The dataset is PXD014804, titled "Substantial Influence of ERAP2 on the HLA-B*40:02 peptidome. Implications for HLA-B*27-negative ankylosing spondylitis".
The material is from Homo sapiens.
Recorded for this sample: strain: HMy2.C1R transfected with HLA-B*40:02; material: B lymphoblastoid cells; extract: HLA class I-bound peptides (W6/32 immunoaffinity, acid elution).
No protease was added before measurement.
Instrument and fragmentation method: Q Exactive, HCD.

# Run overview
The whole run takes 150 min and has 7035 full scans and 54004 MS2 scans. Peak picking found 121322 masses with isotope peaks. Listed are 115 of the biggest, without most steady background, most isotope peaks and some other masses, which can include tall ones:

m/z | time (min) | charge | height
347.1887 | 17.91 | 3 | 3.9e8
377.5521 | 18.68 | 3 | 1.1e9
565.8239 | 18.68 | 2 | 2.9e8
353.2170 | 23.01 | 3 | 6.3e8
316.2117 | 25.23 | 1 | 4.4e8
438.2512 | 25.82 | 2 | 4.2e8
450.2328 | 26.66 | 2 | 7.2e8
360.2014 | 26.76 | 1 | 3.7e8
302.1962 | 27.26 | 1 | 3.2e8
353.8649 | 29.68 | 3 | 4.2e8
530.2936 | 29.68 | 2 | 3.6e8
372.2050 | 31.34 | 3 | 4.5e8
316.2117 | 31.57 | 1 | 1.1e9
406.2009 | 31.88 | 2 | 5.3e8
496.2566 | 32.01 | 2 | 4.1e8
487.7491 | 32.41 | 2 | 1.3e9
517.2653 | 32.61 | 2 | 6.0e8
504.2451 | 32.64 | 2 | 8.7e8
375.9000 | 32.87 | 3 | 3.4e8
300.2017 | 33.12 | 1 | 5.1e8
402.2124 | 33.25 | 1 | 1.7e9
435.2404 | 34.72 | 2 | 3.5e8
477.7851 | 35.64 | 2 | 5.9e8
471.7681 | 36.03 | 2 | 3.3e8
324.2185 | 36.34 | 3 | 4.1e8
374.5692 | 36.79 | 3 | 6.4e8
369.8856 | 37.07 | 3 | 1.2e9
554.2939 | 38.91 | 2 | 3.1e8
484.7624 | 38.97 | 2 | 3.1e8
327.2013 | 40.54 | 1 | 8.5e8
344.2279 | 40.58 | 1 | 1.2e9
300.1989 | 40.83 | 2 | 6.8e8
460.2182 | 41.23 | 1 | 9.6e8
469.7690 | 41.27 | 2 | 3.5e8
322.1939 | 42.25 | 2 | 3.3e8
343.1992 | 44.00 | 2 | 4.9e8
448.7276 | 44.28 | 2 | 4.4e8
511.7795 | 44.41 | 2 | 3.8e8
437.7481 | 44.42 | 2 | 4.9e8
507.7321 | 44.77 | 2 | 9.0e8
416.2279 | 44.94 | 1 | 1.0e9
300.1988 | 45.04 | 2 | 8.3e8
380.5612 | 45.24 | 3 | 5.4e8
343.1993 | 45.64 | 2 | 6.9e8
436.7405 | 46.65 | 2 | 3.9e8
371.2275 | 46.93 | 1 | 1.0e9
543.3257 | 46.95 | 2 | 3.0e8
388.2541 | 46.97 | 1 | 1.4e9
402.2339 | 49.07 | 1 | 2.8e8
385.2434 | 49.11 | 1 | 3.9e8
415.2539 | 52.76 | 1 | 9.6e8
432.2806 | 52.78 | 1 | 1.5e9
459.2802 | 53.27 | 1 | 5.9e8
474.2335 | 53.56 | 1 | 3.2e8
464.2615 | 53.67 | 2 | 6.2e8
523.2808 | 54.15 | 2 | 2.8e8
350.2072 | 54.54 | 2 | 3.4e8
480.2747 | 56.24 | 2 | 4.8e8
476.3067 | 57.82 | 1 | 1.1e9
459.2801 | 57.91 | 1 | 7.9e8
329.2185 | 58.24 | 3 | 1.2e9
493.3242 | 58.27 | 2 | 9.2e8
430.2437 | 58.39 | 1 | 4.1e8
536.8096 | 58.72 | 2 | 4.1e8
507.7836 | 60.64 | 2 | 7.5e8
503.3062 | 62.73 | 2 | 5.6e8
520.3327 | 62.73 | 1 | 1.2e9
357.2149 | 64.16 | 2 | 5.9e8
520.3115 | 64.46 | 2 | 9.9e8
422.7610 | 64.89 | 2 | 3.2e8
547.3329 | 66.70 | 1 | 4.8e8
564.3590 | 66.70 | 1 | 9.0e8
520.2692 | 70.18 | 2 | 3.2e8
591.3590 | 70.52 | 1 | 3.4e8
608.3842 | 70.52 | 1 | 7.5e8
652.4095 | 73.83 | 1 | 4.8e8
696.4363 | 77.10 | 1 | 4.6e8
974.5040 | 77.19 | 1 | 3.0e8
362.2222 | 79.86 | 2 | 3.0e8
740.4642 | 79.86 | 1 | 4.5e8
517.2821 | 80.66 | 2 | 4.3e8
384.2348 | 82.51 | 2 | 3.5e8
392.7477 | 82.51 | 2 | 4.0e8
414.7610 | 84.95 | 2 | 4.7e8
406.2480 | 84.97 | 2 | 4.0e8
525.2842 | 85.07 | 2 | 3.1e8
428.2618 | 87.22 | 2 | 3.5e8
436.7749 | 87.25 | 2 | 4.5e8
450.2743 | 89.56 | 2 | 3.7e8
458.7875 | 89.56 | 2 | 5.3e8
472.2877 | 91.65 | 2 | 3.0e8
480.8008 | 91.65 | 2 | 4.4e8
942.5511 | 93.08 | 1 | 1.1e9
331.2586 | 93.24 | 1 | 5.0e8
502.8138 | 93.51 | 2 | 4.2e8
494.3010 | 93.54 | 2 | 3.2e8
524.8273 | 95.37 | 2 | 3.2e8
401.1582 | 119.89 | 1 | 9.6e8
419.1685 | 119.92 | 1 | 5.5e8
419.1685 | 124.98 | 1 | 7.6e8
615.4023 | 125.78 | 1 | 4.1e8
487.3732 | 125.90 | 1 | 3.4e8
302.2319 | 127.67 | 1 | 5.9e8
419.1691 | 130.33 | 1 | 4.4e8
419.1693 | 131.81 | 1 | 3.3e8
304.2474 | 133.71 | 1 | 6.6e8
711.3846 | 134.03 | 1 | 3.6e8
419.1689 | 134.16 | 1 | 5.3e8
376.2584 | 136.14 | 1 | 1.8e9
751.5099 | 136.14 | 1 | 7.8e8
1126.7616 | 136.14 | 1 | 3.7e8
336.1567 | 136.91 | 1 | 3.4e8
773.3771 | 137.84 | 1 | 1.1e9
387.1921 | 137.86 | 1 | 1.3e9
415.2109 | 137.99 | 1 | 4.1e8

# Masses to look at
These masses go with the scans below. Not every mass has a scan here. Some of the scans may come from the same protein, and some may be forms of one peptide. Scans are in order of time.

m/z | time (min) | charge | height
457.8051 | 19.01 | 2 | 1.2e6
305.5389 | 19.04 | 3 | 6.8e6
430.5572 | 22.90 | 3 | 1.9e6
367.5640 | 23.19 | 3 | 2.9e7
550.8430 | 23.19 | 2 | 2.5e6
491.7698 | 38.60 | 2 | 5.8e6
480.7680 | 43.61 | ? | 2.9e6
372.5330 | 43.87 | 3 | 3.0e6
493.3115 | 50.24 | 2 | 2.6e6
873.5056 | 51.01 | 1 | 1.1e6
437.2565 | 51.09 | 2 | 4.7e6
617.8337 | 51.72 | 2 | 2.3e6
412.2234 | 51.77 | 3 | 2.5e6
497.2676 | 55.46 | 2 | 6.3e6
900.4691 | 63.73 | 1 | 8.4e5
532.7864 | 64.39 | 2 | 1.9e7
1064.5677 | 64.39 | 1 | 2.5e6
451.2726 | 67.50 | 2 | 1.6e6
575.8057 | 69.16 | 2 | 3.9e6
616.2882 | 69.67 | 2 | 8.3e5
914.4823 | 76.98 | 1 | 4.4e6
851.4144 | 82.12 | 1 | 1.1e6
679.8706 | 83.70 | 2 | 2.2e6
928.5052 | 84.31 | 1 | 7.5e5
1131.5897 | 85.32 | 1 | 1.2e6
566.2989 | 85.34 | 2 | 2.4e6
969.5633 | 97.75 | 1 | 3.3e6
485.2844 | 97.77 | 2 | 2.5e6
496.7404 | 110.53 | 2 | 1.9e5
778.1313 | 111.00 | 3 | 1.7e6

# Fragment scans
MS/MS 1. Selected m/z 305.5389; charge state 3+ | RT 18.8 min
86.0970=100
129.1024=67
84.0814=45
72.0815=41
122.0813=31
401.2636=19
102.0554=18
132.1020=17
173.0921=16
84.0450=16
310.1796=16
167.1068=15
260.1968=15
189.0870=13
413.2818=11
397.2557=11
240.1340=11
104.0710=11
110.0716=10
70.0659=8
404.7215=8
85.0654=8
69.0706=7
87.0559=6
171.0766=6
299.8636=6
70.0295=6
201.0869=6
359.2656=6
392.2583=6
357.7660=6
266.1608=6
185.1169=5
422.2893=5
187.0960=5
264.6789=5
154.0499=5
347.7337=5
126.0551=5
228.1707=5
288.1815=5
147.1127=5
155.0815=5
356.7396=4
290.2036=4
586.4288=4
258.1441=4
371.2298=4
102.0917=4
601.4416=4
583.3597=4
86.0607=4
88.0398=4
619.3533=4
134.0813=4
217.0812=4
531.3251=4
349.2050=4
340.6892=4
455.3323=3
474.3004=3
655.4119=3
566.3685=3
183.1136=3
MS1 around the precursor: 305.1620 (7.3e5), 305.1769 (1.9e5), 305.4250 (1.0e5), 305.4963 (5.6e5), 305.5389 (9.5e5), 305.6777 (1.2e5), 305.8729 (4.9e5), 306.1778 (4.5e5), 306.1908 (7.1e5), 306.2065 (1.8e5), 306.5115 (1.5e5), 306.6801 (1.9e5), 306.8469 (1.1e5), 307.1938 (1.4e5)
Peptide call: AEKKVVKI (98%)
Peak assignments: immonium L/I at 86.0970; immonium K-NH3 at 84.0814; immonium V at 72.0815; immonium E at 102.0554; y1 at 132.1020; a2 at 173.0921; immonium E-H2O at 84.0450; y2 at 260.1968; y7-H2O++ at 413.2818; precursor-NH3+++ at 299.8636; b2 at 201.0869; y3 at 359.2656; b7++ at 392.2583; y6++ at 357.7660; y7++ at 422.2893; y5 at 586.4288; int(KKVV) at 455.3323; b6 at 655.4119

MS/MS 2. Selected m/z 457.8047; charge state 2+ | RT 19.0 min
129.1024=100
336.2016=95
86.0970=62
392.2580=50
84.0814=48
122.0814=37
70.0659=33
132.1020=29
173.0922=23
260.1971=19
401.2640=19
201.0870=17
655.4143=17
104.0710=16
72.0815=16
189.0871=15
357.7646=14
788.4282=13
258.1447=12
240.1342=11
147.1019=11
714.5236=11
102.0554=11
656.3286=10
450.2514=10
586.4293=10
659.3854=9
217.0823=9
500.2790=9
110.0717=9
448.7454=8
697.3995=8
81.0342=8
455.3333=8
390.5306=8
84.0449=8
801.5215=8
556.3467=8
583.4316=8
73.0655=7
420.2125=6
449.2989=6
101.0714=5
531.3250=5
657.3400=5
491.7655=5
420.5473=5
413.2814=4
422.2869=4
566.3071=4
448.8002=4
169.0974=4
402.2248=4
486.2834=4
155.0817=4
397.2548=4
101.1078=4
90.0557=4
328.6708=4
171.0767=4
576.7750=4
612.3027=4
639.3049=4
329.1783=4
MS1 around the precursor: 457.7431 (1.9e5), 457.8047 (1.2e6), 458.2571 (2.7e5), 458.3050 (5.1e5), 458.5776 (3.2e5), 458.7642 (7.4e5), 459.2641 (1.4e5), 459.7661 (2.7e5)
The same neutral mass as scan 1, in a different charge state and at about the same time. Shared peaks include scan 1's b2, b6, b7++, y1, y2, y5, y6++ and y7++.
Peptide call: AEKKVVKI (99%)
Peak assignments: immonium L/I at 86.0970; b7++ at 392.2580; immonium K-NH3 at 84.0814; y1 at 132.1020; a2 at 173.0922; y2 at 260.1971; b2 at 201.0870; b6 at 655.4143; immonium V at 72.0815; y6++ at 357.7646; y6 at 714.5236; immonium E at 102.0554; y5 at 586.4293; int(KKVV) at 455.3333; immonium E-H2O at 84.0449; b5 at 556.3467; y7-H2O++ at 413.2814; y7++ at 422.2869; precursor-H2O++ at 448.8002; immonium K at 101.1078; b3 at 329.1783

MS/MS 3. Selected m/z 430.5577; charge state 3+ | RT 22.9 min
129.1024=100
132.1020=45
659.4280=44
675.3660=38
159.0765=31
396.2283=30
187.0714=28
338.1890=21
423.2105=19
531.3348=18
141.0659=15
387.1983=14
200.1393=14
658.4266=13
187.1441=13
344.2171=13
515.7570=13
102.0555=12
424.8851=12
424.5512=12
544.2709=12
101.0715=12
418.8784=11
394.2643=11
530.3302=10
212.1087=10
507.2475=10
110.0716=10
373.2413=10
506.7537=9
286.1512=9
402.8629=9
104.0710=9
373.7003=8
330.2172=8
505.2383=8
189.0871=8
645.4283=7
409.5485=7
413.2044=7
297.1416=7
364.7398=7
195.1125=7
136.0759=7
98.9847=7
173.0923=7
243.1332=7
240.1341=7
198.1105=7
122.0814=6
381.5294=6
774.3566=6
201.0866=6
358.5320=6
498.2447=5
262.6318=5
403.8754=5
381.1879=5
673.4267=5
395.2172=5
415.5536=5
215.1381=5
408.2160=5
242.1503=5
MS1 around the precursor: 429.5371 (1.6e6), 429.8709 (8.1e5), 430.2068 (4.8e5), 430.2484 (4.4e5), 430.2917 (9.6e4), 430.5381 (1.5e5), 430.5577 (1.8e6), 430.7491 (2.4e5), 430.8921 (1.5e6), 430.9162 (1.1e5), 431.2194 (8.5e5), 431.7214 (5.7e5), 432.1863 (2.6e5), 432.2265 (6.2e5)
Peptide call: REHTSYKQQL (99%)
Peak assignments: y1 at 132.1020; b3 at 423.2105; b8++ at 515.7570; immonium E at 102.0555; precursor-NH3+++ at 424.8851; precursor-H2O+++ at 424.5512; immonium Q at 101.0715; b3++ at 212.1087; b8-NH3++ at 507.2475; immonium H at 110.0716; b8-H2O++ at 506.7537; b2 at 286.1512; b5-H2O++ at 297.1416; immonium Y at 136.0759; y2-NH3 at 243.1332; b6 at 774.3566; b4++ at 262.6318; a3 at 395.2172; y2-H2O at 242.1503

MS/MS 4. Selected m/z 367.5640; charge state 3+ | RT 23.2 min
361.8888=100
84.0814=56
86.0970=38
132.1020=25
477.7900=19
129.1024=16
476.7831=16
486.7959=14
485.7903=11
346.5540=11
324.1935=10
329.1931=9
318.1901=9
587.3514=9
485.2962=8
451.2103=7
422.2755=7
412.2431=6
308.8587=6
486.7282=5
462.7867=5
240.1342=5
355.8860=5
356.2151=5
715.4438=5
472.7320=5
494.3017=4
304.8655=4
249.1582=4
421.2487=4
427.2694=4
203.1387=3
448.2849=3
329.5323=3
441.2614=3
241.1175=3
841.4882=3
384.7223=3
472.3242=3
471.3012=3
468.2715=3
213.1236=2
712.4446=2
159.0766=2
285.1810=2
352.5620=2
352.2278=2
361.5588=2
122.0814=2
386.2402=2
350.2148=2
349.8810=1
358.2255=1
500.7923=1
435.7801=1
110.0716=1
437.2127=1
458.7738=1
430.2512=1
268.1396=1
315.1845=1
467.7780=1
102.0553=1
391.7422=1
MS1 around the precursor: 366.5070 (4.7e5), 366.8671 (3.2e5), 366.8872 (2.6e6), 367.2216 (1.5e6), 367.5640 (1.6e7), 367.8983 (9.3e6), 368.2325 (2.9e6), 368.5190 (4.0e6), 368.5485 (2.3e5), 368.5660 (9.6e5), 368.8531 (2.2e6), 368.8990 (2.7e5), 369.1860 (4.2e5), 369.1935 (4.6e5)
Peptide call: KEKKDRLAL (99%)
Peak assignments: precursor-NH3+++ at 361.8888; immonium K-NH3 at 84.0814; immonium L/I at 86.0970; y1 at 132.1020; y8-H2O++ at 477.7900; b8-NH3++ at 476.7831; y8++ at 486.7959; y5 at 587.3514; b8++ at 485.2962; y7++ at 422.2755; b2-H2O at 240.1342; y6 at 715.4438; b4-NH3++ at 249.1582; y2 at 203.1387; b7-NH3++ at 441.2614; b2-NH3 at 241.1175; b6-NH3++ at 384.7223; y4 at 472.3242; precursor-H2O+++ at 361.5588; b3 at 386.2402; y6++ at 358.2255; b5++ at 315.1845; immonium E at 102.0553

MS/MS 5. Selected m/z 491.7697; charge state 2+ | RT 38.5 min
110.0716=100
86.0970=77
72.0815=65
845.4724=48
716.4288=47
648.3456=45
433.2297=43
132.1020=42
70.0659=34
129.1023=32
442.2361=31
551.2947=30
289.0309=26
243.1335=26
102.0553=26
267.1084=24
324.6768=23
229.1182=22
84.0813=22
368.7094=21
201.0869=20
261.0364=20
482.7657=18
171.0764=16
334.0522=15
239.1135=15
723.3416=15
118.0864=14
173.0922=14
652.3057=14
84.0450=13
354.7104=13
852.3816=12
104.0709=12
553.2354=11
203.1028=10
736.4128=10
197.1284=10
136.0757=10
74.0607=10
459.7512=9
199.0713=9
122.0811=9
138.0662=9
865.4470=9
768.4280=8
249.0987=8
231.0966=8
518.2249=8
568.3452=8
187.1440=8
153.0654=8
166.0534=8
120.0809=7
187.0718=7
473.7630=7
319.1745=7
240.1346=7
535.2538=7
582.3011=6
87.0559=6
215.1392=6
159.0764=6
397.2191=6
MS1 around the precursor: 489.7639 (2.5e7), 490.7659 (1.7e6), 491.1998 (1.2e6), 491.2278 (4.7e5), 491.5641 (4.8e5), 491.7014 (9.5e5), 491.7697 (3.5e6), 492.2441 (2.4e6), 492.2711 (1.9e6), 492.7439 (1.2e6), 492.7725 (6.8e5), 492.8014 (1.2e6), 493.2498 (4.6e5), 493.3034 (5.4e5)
Peptide call: HETRLVEV (99%)
Peak assignments: immonium H at 110.0716; immonium L/I at 86.0970; immonium V at 72.0815; y7 at 845.4724; y6 at 716.4288; b7++ at 433.2297; immonium E at 102.0553; b2 at 267.1084; y2-H2O at 229.1182; b6++ at 368.7094; precursor-H2O++ at 482.7657; a2 at 239.1135; y1 at 118.0864; immonium E-H2O at 84.0450; int(ET-CO) at 203.1028; b6 at 736.4128; immonium T at 74.0607; b7 at 865.4470; b2-H2O at 249.0987; int(ET) at 231.0966; b5++ at 319.1745

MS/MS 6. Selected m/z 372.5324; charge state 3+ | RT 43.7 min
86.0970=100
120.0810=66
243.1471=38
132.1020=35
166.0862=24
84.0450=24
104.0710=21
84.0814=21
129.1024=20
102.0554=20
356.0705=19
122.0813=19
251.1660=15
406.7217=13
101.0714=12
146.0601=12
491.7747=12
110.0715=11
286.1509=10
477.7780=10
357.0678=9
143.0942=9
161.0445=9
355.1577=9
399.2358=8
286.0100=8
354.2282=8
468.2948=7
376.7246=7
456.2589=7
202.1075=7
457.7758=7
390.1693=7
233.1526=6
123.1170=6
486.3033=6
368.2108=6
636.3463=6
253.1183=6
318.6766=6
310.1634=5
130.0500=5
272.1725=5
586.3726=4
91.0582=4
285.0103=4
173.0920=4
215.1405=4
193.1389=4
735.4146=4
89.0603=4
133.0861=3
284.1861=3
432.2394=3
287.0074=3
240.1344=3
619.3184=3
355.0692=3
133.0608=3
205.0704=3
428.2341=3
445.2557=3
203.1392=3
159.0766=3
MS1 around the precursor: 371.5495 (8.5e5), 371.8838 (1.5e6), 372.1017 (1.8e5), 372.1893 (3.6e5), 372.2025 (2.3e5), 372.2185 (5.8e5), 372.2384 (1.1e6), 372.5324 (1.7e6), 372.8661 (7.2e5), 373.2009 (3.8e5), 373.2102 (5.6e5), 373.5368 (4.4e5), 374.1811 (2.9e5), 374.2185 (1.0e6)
Peptide call: KEHLQVQSF (99%)
Peak assignments: immonium L/I at 86.0970; immonium F at 120.0810; y1 at 166.0862; immonium E-H2O at 84.0450; immonium K-NH3 at 84.0814; immonium E at 102.0554; immonium Q at 101.0714; immonium H at 110.0715; b6++ at 368.2108; b5 at 636.3463; y2 at 253.1183; b5++ at 318.6766; b5-NH3++ at 310.1634; b6 at 735.4146; b7++ at 432.2394; b2-H2O at 240.1344; b5-NH3 at 619.3184

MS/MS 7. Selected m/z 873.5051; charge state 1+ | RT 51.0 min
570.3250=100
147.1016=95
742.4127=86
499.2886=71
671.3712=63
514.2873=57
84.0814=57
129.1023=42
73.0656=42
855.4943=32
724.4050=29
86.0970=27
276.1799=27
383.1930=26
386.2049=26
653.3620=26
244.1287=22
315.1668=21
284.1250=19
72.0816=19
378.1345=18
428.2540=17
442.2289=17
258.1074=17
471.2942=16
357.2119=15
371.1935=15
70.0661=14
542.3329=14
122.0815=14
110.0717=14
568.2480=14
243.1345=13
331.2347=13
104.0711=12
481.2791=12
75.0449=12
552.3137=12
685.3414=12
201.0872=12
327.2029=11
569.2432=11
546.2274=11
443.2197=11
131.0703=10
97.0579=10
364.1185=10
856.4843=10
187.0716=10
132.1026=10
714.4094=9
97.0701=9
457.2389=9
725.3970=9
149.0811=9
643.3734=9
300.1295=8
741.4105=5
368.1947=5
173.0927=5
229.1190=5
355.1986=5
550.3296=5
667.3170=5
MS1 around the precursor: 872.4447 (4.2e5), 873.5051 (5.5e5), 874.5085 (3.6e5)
Peptide call: KDAALATAL (99%)
Peak assignments: b6 at 570.3250; b8 at 742.4127; b5 at 499.2886; b7 at 671.3712; immonium K-NH3 at 84.0814; precursor-H2O at 855.4943; b8-H2O at 724.4050; immonium L/I at 86.0970; b4 at 386.2049; b7-H2O at 653.3620; b2 at 244.1287; b3 at 315.1668; int(DAA) at 258.1074; a5 at 471.2942; y4-H2O at 357.2119; int(DAAL) at 371.1935; a6 at 542.3329; b5-H2O at 481.2791; b6-H2O at 552.3137; int(AALA) at 327.2029; precursor-NH3 at 856.4843; int(DA) at 187.0716; y1 at 132.1026; b4-H2O at 368.1947; int(AT) at 173.0927

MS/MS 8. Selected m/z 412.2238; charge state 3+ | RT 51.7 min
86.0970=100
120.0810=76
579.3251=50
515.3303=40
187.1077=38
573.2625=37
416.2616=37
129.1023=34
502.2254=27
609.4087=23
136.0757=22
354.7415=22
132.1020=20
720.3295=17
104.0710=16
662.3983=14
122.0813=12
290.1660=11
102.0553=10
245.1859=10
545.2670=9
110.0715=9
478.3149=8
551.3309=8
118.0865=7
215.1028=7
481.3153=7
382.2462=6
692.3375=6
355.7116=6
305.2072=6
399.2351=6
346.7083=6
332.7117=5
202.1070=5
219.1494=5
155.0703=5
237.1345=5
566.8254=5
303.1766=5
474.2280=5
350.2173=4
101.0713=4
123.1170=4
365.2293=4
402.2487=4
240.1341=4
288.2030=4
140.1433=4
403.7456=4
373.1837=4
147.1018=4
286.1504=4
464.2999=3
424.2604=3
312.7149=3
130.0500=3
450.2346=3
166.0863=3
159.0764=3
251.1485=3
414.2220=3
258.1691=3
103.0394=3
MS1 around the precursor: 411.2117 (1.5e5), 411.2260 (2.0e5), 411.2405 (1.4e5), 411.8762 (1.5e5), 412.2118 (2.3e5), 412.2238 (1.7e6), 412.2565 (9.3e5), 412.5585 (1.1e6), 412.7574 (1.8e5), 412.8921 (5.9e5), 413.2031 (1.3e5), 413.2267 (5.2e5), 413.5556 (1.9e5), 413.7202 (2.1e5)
Peptide call: RESEAFVQRL (99%)
Peak assignments: immonium L/I at 86.0970; immonium F at 120.0810; y4 at 515.3303; b5 at 573.2625; y3 at 416.2616; b4 at 502.2254; y1 at 132.1020; b6 at 720.3295; y5 at 662.3983; immonium E at 102.0553; a5 at 545.2670; a6 at 692.3375; y3-NH3 at 399.2351; b8++ at 474.2280; immonium Q at 101.0713; y2 at 288.2030; b3 at 373.1837; b2 at 286.1504; y4++ at 258.1691

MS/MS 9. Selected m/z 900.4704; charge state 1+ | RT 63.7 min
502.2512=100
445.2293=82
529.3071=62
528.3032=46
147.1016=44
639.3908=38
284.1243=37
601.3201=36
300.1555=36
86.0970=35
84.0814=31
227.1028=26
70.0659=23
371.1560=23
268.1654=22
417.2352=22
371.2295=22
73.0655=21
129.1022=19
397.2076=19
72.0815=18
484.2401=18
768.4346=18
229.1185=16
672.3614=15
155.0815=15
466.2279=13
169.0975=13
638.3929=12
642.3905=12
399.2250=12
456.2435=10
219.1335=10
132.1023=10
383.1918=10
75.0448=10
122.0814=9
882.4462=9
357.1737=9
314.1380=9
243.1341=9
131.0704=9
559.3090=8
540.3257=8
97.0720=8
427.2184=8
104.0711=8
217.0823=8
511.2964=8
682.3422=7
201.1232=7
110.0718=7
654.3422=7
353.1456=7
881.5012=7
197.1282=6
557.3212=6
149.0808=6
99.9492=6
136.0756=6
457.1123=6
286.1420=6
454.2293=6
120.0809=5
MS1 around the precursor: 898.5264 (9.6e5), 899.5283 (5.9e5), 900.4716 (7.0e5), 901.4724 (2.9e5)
Peptide call: VEAVGPESL (99%)
Peak assignments: y5 at 502.2512; y4 at 445.2293; int(GPE) at 284.1243; y6 at 601.3201; b3 at 300.1555; immonium L/I at 86.0970; immonium P at 70.0659; int(GPES) at 371.1560; a4 at 371.2295; immonium V at 72.0815; y5-H2O at 484.2401; b2 at 229.1185; y7 at 672.3614; b4 at 399.2250; b5 at 456.2435; y2 at 219.1335; y1 at 132.1023; int(VGPE) at 383.1918; y4-H2O at 427.2184; b7 at 682.3422; a2 at 201.1232; y7-H2O at 654.3422

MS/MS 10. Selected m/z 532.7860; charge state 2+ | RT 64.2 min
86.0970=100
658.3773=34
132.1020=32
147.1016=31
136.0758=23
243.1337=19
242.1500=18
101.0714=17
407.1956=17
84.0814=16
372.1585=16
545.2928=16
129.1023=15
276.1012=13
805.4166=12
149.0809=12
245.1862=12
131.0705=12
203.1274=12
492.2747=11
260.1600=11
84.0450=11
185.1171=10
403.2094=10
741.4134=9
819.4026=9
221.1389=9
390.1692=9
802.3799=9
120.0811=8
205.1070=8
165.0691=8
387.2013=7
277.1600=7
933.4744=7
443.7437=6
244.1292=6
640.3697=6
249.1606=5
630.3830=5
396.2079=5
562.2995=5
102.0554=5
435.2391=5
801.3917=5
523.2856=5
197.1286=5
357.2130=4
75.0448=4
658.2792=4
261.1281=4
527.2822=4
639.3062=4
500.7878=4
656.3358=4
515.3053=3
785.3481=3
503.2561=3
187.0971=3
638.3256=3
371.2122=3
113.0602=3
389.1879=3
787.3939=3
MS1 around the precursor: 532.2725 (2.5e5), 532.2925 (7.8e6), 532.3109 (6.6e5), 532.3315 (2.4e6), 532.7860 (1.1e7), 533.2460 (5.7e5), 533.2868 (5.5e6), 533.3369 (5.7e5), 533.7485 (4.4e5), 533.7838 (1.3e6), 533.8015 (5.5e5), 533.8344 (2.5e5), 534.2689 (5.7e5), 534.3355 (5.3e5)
Peptide call: KDSTLIM(+15.99)QL (99%)
Peak assignments: immonium L/I at 86.0970; b6 at 658.3773; y1 at 132.1020; y2-NH3 at 243.1337; y2-H2O at 242.1500; immonium Q at 101.0714; y3 at 407.1956; immonium K-NH3 at 84.0814; b5 at 545.2928; int(M(+15.99)Q) at 276.1012; b7 at 805.4166; y2 at 260.1600; immonium Q-NH3 at 84.0450; b7++ at 403.2094; b7-CH4SO at 741.4134; y3-NH3 at 390.1692; b8 at 933.4744; b2 at 244.1292; b6-H2O at 640.3697; a6 at 630.3830; int(IM(+15.99)) at 261.1281; b5-H2O at 527.2822; precursor-CH4SO++ at 500.7878; y4-NH3 at 503.2561; y3-H2O at 389.1879

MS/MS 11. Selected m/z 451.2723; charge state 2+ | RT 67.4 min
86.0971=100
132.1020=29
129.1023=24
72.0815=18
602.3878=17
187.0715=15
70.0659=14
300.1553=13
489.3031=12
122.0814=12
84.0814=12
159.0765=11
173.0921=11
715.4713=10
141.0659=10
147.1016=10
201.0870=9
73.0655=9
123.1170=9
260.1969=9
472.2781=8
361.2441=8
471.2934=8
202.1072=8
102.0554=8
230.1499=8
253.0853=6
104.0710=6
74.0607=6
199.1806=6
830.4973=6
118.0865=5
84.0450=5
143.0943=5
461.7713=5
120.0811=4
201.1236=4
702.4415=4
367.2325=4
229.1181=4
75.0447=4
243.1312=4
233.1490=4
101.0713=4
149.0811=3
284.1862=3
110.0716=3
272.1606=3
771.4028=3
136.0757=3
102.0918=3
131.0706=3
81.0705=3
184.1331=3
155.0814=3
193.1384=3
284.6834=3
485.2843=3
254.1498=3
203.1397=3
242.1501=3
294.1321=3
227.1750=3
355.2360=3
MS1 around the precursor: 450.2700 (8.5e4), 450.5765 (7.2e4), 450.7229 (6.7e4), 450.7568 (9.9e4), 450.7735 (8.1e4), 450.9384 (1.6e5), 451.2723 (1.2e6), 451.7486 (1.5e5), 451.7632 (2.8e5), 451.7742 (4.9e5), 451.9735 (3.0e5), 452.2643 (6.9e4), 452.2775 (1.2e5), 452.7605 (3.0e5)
Peptide call: ADLLQTKL (99%)
Peak assignments: immonium L/I at 86.0971; y1 at 132.1020; y5 at 602.3878; b2 at 187.0715; b3 at 300.1553; y4 at 489.3031; immonium K-NH3 at 84.0814; a2 at 159.0765; y6 at 715.4713; y2 at 260.1969; y4-NH3 at 472.2781; y3 at 361.2441; y4-H2O at 471.2934; int(TK) at 230.1499; immonium T at 74.0607; int(LL-CO) at 199.1806; y7 at 830.4973; immonium Q-NH3 at 84.0450; int(DL-CO) at 201.1236; int(DL) at 229.1181; immonium Q at 101.0713; a3 at 272.1606; int(LQ) at 242.1501; int(LL) at 227.1750; int(LLQ) at 355.2360

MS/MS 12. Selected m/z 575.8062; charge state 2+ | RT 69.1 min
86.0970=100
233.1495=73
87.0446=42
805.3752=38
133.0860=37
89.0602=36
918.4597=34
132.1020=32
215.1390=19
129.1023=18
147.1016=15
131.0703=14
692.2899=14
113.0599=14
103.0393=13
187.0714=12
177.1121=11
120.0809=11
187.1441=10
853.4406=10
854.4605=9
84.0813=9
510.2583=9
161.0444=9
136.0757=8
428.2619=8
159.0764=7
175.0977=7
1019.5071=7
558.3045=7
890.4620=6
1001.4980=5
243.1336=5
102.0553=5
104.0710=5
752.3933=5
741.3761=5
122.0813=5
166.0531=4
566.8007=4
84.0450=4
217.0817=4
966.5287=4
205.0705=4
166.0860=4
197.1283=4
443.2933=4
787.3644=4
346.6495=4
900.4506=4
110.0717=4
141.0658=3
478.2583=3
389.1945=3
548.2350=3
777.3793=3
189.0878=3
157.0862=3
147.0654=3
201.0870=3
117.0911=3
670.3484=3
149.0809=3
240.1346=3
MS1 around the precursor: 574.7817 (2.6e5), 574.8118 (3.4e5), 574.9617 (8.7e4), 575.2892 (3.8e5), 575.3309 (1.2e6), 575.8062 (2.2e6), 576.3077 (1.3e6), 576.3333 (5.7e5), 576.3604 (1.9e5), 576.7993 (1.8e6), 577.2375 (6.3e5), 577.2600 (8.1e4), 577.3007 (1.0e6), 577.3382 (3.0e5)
Peptide call: KEAM(+15.99)TDIITL (90%)
Peak assignments: immonium L/I at 86.0970; y2 at 233.1495; b7 at 805.3752; b8 at 918.4597; y1 at 132.1020; y2-H2O at 215.1390; b6 at 692.2899; b8-CH4SO at 854.4605; immonium K-NH3 at 84.0813; b9++ at 510.2583; b9 at 1019.5071; a8 at 890.4620; b9-H2O at 1001.4980; immonium E at 102.0553; b7-CH4SO at 741.3761; precursor-H2O++ at 566.8007; immonium E-H2O at 84.0450; int(TD) at 217.0817; b7-H2O at 787.3644; b6++ at 346.6495; b8-H2O at 900.4506; a7 at 777.3793; int(TD-CO) at 189.0878; int(EA) at 201.0870; b2-H2O at 240.1346

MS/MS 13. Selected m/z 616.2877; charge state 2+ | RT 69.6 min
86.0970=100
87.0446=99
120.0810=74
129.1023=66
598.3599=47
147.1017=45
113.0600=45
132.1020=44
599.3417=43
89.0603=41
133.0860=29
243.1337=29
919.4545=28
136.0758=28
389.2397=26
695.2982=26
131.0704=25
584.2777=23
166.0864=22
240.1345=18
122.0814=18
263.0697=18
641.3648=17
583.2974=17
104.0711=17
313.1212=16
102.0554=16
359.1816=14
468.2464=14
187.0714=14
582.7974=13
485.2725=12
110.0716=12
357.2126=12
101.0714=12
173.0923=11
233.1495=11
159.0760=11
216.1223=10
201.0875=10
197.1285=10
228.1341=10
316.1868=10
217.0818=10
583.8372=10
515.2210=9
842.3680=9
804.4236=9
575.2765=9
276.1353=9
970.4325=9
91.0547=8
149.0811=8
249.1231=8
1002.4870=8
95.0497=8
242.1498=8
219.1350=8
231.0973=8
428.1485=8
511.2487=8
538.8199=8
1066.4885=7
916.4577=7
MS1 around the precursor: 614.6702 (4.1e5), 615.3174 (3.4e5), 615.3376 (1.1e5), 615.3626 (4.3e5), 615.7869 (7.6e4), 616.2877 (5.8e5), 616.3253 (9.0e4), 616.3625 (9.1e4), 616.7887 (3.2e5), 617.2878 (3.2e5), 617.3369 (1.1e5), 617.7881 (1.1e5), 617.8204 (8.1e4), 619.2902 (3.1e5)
Peptide call: KEVGNLYDM(+15.99)F (99%)
Peak assignments: immonium L/I at 86.0970; immonium F at 120.0810; b8 at 919.4545; immonium Y at 136.0758; y1 at 166.0864; b2-H2O at 240.1345; b6 at 641.3648; y2 at 313.1212; immonium E at 102.0554; b3 at 357.2126; b7 at 804.4236; y2-CH4SO at 249.1231; b9-CH4SO at 1002.4870; y3 at 428.1485; b5-NH3 at 511.2487; b9 at 1066.4885

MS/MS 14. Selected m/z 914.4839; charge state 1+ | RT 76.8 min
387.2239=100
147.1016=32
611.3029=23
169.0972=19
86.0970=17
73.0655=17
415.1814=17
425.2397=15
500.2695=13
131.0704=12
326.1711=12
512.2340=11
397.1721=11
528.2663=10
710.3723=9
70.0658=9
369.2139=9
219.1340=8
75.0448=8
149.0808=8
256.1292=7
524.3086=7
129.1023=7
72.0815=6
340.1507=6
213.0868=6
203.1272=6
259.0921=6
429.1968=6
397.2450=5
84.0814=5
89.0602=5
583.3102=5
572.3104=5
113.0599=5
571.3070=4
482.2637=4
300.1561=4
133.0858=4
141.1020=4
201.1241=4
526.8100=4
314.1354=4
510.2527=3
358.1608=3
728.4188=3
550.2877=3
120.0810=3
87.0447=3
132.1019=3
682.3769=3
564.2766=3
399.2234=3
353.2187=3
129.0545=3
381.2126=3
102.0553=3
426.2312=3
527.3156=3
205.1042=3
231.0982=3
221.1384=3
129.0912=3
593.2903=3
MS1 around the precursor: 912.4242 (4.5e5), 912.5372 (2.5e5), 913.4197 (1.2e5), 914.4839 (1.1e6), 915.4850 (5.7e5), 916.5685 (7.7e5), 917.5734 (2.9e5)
Peptide call: EEVGIPASL (99%)
Peak assignments: y4 at 387.2239; immonium L/I at 86.0970; b4 at 415.1814; a5 at 500.2695; b4-H2O at 397.1721; b5 at 528.2663; immonium P at 70.0658; y4-H2O at 369.2139; y2 at 219.1340; int(PAS) at 256.1292; immonium V at 72.0815; b2 at 259.0921; y2-H2O at 201.1241; b5-H2O at 510.2527; b3 at 358.1608; y1 at 132.1019; int(EVGI) at 399.2234; a1 at 102.0553; a2 at 231.0982

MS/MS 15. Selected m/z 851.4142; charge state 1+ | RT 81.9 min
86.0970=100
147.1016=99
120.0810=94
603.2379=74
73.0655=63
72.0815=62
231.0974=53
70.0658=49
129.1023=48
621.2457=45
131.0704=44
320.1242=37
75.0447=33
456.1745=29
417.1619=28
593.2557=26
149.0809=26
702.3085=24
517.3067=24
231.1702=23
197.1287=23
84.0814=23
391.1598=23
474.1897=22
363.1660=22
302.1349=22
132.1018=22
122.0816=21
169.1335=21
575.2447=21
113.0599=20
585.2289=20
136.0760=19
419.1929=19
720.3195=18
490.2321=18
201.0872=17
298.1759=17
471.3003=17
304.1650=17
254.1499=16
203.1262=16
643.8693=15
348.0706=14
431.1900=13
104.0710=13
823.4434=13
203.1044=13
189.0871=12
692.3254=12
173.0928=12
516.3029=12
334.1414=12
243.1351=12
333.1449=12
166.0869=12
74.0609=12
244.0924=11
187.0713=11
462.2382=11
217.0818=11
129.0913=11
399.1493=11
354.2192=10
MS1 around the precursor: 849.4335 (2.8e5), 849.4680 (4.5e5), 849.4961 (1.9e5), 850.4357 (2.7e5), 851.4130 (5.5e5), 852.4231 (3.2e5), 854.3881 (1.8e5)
Peptide call: TEADGFVL (98%)
Peak assignments: immonium L/I at 86.0970; immonium F at 120.0810; b6-H2O at 603.2379; immonium V at 72.0815; b2 at 231.0974; b6 at 621.2457; int(DGF) at 320.1242; b5-H2O at 456.1745; b4 at 417.1619; a6 at 593.2557; b7-H2O at 702.3085; y2 at 231.1702; int(ADGF) at 391.1598; b3 at 302.1349; y1 at 132.1018; int(DGFV) at 419.1929; b7 at 720.3195; int(GFV) at 304.1650; a2 at 203.1044; a7 at 692.3254; a1 at 74.0609; int(ADG) at 244.0924; b4-H2O at 399.1493

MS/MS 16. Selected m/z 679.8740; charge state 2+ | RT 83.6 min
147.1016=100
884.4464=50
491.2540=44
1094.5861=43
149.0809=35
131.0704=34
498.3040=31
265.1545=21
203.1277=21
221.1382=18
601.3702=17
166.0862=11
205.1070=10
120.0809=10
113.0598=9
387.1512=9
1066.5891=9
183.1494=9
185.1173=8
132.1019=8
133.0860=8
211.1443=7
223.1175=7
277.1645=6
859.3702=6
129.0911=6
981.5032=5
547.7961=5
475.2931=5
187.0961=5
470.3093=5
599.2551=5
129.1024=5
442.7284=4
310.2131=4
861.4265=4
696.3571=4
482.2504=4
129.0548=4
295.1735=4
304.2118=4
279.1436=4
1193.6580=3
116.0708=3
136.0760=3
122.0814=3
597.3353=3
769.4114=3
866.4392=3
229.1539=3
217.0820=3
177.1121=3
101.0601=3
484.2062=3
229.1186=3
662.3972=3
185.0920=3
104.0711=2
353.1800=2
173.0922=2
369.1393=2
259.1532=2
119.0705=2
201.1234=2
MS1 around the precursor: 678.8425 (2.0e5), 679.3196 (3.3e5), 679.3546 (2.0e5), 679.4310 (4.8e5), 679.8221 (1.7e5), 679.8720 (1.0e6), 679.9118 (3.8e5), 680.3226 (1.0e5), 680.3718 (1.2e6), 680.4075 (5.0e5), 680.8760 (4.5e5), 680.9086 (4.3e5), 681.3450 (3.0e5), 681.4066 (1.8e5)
Peptide call: RELVPSSDPIVF (90%)
Peak assignments: b8 at 884.4464; b9++ at 491.2540; b10 at 1094.5861; b4 at 498.3040; y2 at 265.1545; y1 at 166.0862; immonium F at 120.0809; int(PSSD) at 387.1512; a10 at 1066.5891; b9 at 981.5032; b10++ at 547.7961; y4 at 475.2931; a4 at 470.3093; b8++ at 442.7284; int(LVP) at 310.2131; y8 at 861.4265; b9-H2O++ at 482.2504; b11 at 1193.6580; b11++ at 597.3353; b7 at 769.4114; b8-H2O at 866.4392; int(PSSDP) at 484.2062

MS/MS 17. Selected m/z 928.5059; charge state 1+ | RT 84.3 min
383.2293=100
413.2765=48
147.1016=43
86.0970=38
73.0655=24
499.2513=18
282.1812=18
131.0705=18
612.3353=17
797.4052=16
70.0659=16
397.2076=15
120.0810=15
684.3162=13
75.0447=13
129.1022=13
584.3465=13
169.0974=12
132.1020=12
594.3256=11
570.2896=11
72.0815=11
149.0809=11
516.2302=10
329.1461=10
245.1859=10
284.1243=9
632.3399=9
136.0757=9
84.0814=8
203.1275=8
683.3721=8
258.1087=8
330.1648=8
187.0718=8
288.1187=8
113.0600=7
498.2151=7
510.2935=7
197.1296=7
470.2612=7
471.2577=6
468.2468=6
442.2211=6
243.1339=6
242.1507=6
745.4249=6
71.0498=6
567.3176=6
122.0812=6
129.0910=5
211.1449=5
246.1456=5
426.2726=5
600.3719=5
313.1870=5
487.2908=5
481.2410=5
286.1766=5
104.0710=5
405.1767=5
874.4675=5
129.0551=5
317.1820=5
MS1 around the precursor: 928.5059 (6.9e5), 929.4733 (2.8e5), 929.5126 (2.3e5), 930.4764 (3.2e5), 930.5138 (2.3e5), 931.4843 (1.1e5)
Peptide call: GEAALGIANL (90%)
Peak assignments: immonium L/I at 86.0970; b6 at 499.2513; b7 at 612.3353; y1 at 132.1020; b7-H2O at 594.3256; b4 at 329.1461; b8 at 683.3721; b3 at 258.1087; b2 at 187.0718; y5-NH3 at 470.2612; a6 at 471.2577; int(ALG) at 242.1507; y2 at 246.1456; y6 at 600.3719; int(AALG) at 313.1870; y5 at 487.2908; b6-H2O at 481.2410; y3 at 317.1820

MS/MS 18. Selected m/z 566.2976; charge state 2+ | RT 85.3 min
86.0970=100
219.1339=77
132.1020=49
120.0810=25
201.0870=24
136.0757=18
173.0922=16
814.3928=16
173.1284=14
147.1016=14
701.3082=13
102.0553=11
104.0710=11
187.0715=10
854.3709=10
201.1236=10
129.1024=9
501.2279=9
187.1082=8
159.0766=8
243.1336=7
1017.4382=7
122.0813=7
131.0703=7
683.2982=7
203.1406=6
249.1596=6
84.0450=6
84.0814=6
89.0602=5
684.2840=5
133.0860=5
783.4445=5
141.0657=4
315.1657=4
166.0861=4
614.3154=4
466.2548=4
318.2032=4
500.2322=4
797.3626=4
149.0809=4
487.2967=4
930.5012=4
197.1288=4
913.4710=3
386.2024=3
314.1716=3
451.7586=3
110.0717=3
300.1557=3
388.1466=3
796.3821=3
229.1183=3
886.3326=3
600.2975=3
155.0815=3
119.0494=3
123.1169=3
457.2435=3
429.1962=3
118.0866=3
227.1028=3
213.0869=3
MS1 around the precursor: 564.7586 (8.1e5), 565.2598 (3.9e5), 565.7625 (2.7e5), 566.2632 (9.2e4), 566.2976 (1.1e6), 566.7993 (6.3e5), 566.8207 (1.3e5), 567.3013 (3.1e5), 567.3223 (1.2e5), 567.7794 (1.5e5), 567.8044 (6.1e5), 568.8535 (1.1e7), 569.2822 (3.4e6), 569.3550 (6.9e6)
Peptide call: AEIDASNIVSL (99%)
Peak assignments: immonium L/I at 86.0970; y2 at 219.1339; y1 at 132.1020; b2 at 201.0870; a2 at 173.0922; b8 at 814.3928; b7 at 701.3082; immonium E at 102.0553; int(DA) at 187.0715; y2-H2O at 201.1236; int(VS) at 187.1082; int(AS) at 159.0766; int(EI) at 243.1336; b7-H2O at 683.2982; immonium E-H2O at 84.0450; b7-NH3 at 684.2840; int(AS-H2O) at 141.0657; int(SNI) at 315.1657; y3 at 318.2032; b5 at 500.2322; b8-NH3 at 797.3626; b9 at 913.4710; int(ASNI) at 386.2024; b3 at 314.1716; int(IDA) at 300.1557; int(DASN) at 388.1466; b8-H2O at 796.3821; int(ID) at 229.1183; b4 at 429.1962

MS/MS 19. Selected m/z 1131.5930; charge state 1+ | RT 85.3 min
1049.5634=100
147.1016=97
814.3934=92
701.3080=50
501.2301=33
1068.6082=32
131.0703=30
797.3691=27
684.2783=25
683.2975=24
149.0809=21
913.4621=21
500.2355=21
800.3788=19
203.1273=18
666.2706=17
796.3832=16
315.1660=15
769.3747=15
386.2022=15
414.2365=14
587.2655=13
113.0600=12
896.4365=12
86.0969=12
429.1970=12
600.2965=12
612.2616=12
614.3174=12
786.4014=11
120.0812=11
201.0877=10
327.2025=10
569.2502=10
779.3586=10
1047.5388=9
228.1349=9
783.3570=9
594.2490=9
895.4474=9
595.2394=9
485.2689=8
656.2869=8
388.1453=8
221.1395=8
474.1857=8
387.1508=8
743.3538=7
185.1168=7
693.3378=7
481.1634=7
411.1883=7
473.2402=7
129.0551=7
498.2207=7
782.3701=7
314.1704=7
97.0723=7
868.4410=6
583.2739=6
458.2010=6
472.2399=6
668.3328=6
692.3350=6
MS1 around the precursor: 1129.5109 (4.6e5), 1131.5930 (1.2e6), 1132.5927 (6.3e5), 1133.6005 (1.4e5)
Same neutral mass as scan 18, in a different charge state and at about the same time. Shared peaks include scan 18's b2, b3, b4, b5, b7, b8 and b9.
Peptide call: AEIDASNIVSL (99%)
Peak assignments: b8 at 814.3934; b7 at 701.3080; b8-NH3 at 797.3691; b7-NH3 at 684.2783; b7-H2O at 683.2975; b9 at 913.4621; b5 at 500.2355; b8-H2O at 796.3832; int(SNI) at 315.1660; int(ASNI) at 386.2022; int(SNIV) at 414.2365; b6 at 587.2655; b9-NH3 at 896.4365; immonium L/I at 86.0969; b4 at 429.1970; a8 at 786.4014; b2 at 201.0877; int(NIV) at 327.2025; b6-H2O at 569.2502; b9-H2O at 895.4474; int(DASN) at 388.1453; b3 at 314.1704; a5 at 472.2399

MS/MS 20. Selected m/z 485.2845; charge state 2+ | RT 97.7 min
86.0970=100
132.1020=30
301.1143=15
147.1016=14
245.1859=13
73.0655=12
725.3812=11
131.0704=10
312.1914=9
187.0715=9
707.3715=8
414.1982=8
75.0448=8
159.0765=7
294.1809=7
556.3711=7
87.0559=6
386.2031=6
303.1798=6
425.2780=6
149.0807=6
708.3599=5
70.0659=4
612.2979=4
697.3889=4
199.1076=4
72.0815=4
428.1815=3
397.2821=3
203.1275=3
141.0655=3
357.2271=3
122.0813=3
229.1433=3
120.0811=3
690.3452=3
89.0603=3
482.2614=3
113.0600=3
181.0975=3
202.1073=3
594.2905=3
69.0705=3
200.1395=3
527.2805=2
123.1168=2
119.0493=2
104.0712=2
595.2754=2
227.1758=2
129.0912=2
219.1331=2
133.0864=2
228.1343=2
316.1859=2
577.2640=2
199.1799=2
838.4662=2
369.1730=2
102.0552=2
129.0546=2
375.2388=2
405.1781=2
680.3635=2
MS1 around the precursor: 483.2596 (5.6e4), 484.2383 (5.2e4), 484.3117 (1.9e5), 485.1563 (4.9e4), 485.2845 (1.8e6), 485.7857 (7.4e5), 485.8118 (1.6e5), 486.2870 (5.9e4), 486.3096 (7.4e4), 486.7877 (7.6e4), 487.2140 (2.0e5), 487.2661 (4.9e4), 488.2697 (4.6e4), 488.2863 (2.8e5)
Peptide call: GENLPTIIL (99%)
Peak assignments: immonium L/I at 86.0970; y1 at 132.1020; b3 at 301.1143; y2 at 245.1859; b7 at 725.3812; int(LPT) at 312.1914; b2 at 187.0715; b7-H2O at 707.3715; b4 at 414.1982; a2 at 159.0765; int(LPT-H2O) at 294.1809; y5 at 556.3711; immonium N at 87.0559; a4 at 386.2031; int(LPTI) at 425.2780; b7-NH3 at 708.3599; immonium P at 70.0659; b6 at 612.2979; a7 at 697.3889; int(PT) at 199.1076; int(PT-H2O) at 181.0975; b6-H2O at 594.2905; int(NL-CO) at 200.1395; b6-NH3 at 595.2754; y2-H2O at 227.1758; int(NL) at 228.1343; b8 at 838.4662; immonium E at 102.0552

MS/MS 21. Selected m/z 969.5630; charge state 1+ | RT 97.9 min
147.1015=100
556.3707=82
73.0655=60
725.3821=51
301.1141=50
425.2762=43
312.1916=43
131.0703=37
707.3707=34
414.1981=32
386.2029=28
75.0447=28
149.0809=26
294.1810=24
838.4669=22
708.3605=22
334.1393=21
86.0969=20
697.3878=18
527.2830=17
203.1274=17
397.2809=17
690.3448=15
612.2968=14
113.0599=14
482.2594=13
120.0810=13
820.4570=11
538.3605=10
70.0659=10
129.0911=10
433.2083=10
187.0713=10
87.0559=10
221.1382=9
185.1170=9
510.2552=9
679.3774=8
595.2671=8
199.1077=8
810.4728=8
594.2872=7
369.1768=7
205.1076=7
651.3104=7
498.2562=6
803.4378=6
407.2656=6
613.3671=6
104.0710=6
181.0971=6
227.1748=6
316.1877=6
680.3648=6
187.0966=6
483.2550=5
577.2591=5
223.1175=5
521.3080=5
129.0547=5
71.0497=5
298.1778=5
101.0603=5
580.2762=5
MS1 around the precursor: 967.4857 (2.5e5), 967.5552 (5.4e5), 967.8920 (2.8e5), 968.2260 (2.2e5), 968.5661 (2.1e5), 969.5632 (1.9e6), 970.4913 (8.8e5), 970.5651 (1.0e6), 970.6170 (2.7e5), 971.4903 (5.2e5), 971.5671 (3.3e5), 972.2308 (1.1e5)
The same neutral mass as scan 20, at another charge and at about the same time. The peaks in common include that scan's b2, b3, b4, b6, b7, b8 and y5.
Peptide call: GENLPTIIL (99%)
Peak assignments: y5 at 556.3707; b7 at 725.3821; b3 at 301.1141; int(LPTI) at 425.2762; int(LPT) at 312.1916; b7-H2O at 707.3707; b4 at 414.1981; a4 at 386.2029; int(LPT-H2O) at 294.1810; b8 at 838.4669; b7-NH3 at 708.3605; immonium L/I at 86.0969; a7 at 697.3878; b6 at 612.2968; b8-H2O at 820.4570; y5-H2O at 538.3605; immonium P at 70.0659; b2 at 187.0713; immonium N at 87.0559; b6-NH3 at 595.2671; a8 at 810.4728; b6-H2O at 594.2872; y2-H2O at 227.1748
Likely interfering peptide: GEFVFATSL (1+, m/z 970.49): b3 at 334.1393; b4 at 433.2083; b5 at 580.2762; b6 at 651.3104

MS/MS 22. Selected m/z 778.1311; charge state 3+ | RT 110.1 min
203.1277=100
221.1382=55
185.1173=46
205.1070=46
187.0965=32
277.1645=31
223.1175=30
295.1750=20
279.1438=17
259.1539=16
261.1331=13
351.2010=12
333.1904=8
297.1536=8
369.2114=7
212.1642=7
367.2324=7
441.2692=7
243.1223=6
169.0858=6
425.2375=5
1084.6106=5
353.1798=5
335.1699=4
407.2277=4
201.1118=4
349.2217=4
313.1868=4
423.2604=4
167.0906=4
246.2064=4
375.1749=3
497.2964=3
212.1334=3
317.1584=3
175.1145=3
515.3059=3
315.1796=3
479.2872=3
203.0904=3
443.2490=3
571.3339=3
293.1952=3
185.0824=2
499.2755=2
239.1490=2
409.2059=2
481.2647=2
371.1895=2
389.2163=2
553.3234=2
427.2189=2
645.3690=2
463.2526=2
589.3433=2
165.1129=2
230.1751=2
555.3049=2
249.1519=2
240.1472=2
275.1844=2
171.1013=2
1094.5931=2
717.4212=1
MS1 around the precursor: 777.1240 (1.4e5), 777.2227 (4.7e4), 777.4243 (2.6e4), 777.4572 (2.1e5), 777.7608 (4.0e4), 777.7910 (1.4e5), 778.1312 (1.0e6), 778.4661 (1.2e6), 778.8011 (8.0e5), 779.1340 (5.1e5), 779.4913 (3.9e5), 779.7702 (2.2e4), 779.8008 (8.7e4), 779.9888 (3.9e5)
Peptide call: none found

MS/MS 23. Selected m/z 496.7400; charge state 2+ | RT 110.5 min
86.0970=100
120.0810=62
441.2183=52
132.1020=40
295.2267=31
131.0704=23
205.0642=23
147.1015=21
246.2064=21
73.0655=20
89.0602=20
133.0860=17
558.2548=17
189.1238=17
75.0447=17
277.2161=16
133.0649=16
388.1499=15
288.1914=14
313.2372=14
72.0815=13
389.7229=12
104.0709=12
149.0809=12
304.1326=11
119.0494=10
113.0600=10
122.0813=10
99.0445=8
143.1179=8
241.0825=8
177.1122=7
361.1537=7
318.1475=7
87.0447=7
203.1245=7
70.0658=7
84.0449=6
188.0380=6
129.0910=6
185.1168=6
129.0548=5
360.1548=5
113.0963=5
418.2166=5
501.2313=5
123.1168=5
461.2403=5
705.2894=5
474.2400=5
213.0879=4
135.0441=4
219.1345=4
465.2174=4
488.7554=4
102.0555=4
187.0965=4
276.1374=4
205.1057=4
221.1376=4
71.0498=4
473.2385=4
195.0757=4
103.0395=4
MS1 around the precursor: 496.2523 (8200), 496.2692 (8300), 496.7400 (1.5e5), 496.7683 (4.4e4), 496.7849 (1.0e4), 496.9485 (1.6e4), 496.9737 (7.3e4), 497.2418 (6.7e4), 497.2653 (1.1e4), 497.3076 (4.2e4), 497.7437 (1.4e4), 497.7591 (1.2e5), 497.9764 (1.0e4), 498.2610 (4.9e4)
Peptide call: (-17.03)-QEFLGM(+15.99)VGL (99%)
Peak assignments: immonium L/I at 86.0970; immonium F at 120.0810; y1 at 132.1020; b5 at 558.2548; y2 at 189.1238; b3 at 388.1499; y3 at 288.1914; immonium V at 72.0815; int(GM(+15.99)V) at 304.1326; b2 at 241.0825; int(GM(+15.99)VG) at 361.1537; int(LGM(+15.99)) at 318.1475; a1 at 84.0449; a3 at 360.1548; b4 at 501.2313; b6 at 705.2894; a2 at 213.0879; int(FLGM(+15.99)) at 465.2174; immonium E at 102.0555; a4 at 473.2385

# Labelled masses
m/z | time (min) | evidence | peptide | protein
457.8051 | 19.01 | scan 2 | AEKKVVKI | SARNP
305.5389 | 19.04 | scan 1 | AEKKVVKI | SARNP
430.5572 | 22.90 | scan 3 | REHTSYKQQL | SMC2
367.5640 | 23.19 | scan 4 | KEKKDRLAL | TIMM29
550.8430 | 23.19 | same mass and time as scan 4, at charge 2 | KEKKDRLAL | TIMM29
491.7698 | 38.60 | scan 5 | HETRLVEV | LMNB1
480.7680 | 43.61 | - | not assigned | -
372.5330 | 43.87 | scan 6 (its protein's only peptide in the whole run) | KEHLQVQSF | ALPK1 (rests on one peptide)
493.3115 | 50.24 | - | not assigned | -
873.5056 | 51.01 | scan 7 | KDAALATAL | LMNB1
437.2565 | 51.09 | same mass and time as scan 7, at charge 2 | KDAALATAL | LMNB1
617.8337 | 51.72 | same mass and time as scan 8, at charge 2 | RESEAFVQRL | TIMM29
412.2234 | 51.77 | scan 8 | RESEAFVQRL | TIMM29
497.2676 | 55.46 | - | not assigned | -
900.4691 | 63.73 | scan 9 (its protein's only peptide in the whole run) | VEAVGPESL | RIPOR1 (rests on one peptide)
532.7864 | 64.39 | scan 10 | KDSTLIM(+15.99)QL | YWHAQ (or a close relative)
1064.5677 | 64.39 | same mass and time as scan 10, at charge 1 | KDSTLIM(+15.99)QL | YWHAQ (or a close relative)
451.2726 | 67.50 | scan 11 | ADLLQTKL | SMC2
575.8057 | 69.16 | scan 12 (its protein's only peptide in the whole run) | KEAM(+15.99)TDIITL | CPT1A (rests on one peptide)
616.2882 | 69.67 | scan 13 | KEVGNLYDM(+15.99)F | SAMHD1
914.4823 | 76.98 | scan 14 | EEVGIPASL | DCLRE1C
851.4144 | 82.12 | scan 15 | TEADGFVL | UMAD1
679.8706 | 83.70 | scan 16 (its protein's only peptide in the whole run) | RELVPSSDPIVF | EMG1 (rests on one peptide)
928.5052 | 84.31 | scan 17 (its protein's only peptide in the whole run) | GEAALGIANL | ME2 (rests on one peptide)
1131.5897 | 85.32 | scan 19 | AEIDASNIVSL | NPAT
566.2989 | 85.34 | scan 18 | AEIDASNIVSL | NPAT
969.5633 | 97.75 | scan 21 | GENLPTIIL | NPAT
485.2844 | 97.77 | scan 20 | GENLPTIIL | NPAT
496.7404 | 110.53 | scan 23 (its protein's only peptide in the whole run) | (-17.03)-QEFLGM(+15.99)VGL | SLC35F2 (rests on one peptide)
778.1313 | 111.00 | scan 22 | not assigned | -

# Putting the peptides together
- Scans 3 and 11: 2 peptides of Structural maintenance of chromosomes protein 2 (SMC2, O95347). These scans cover residues 726-733 and 831-840 of its 1197 residues.
- Scans 4 and 8: 2 peptides of Mitochondrial import inner membrane translocase subunit Tim29 (TIMM29, Q9BSF4). These scans cover residues 104-113 and 239-247 of its 260 residues.
- Scans 5 and 7: 2 peptides of Lamin-B1 (LMNB1, P20700). These scans cover residues 145-153 and 223-230 of its 586 residues.
- Scans 18, 19, 20 and 21: 2 peptides of Protein NPAT (NPAT, Q14207). These scans cover residues 730-740 and 765-773 of its 1427 residues.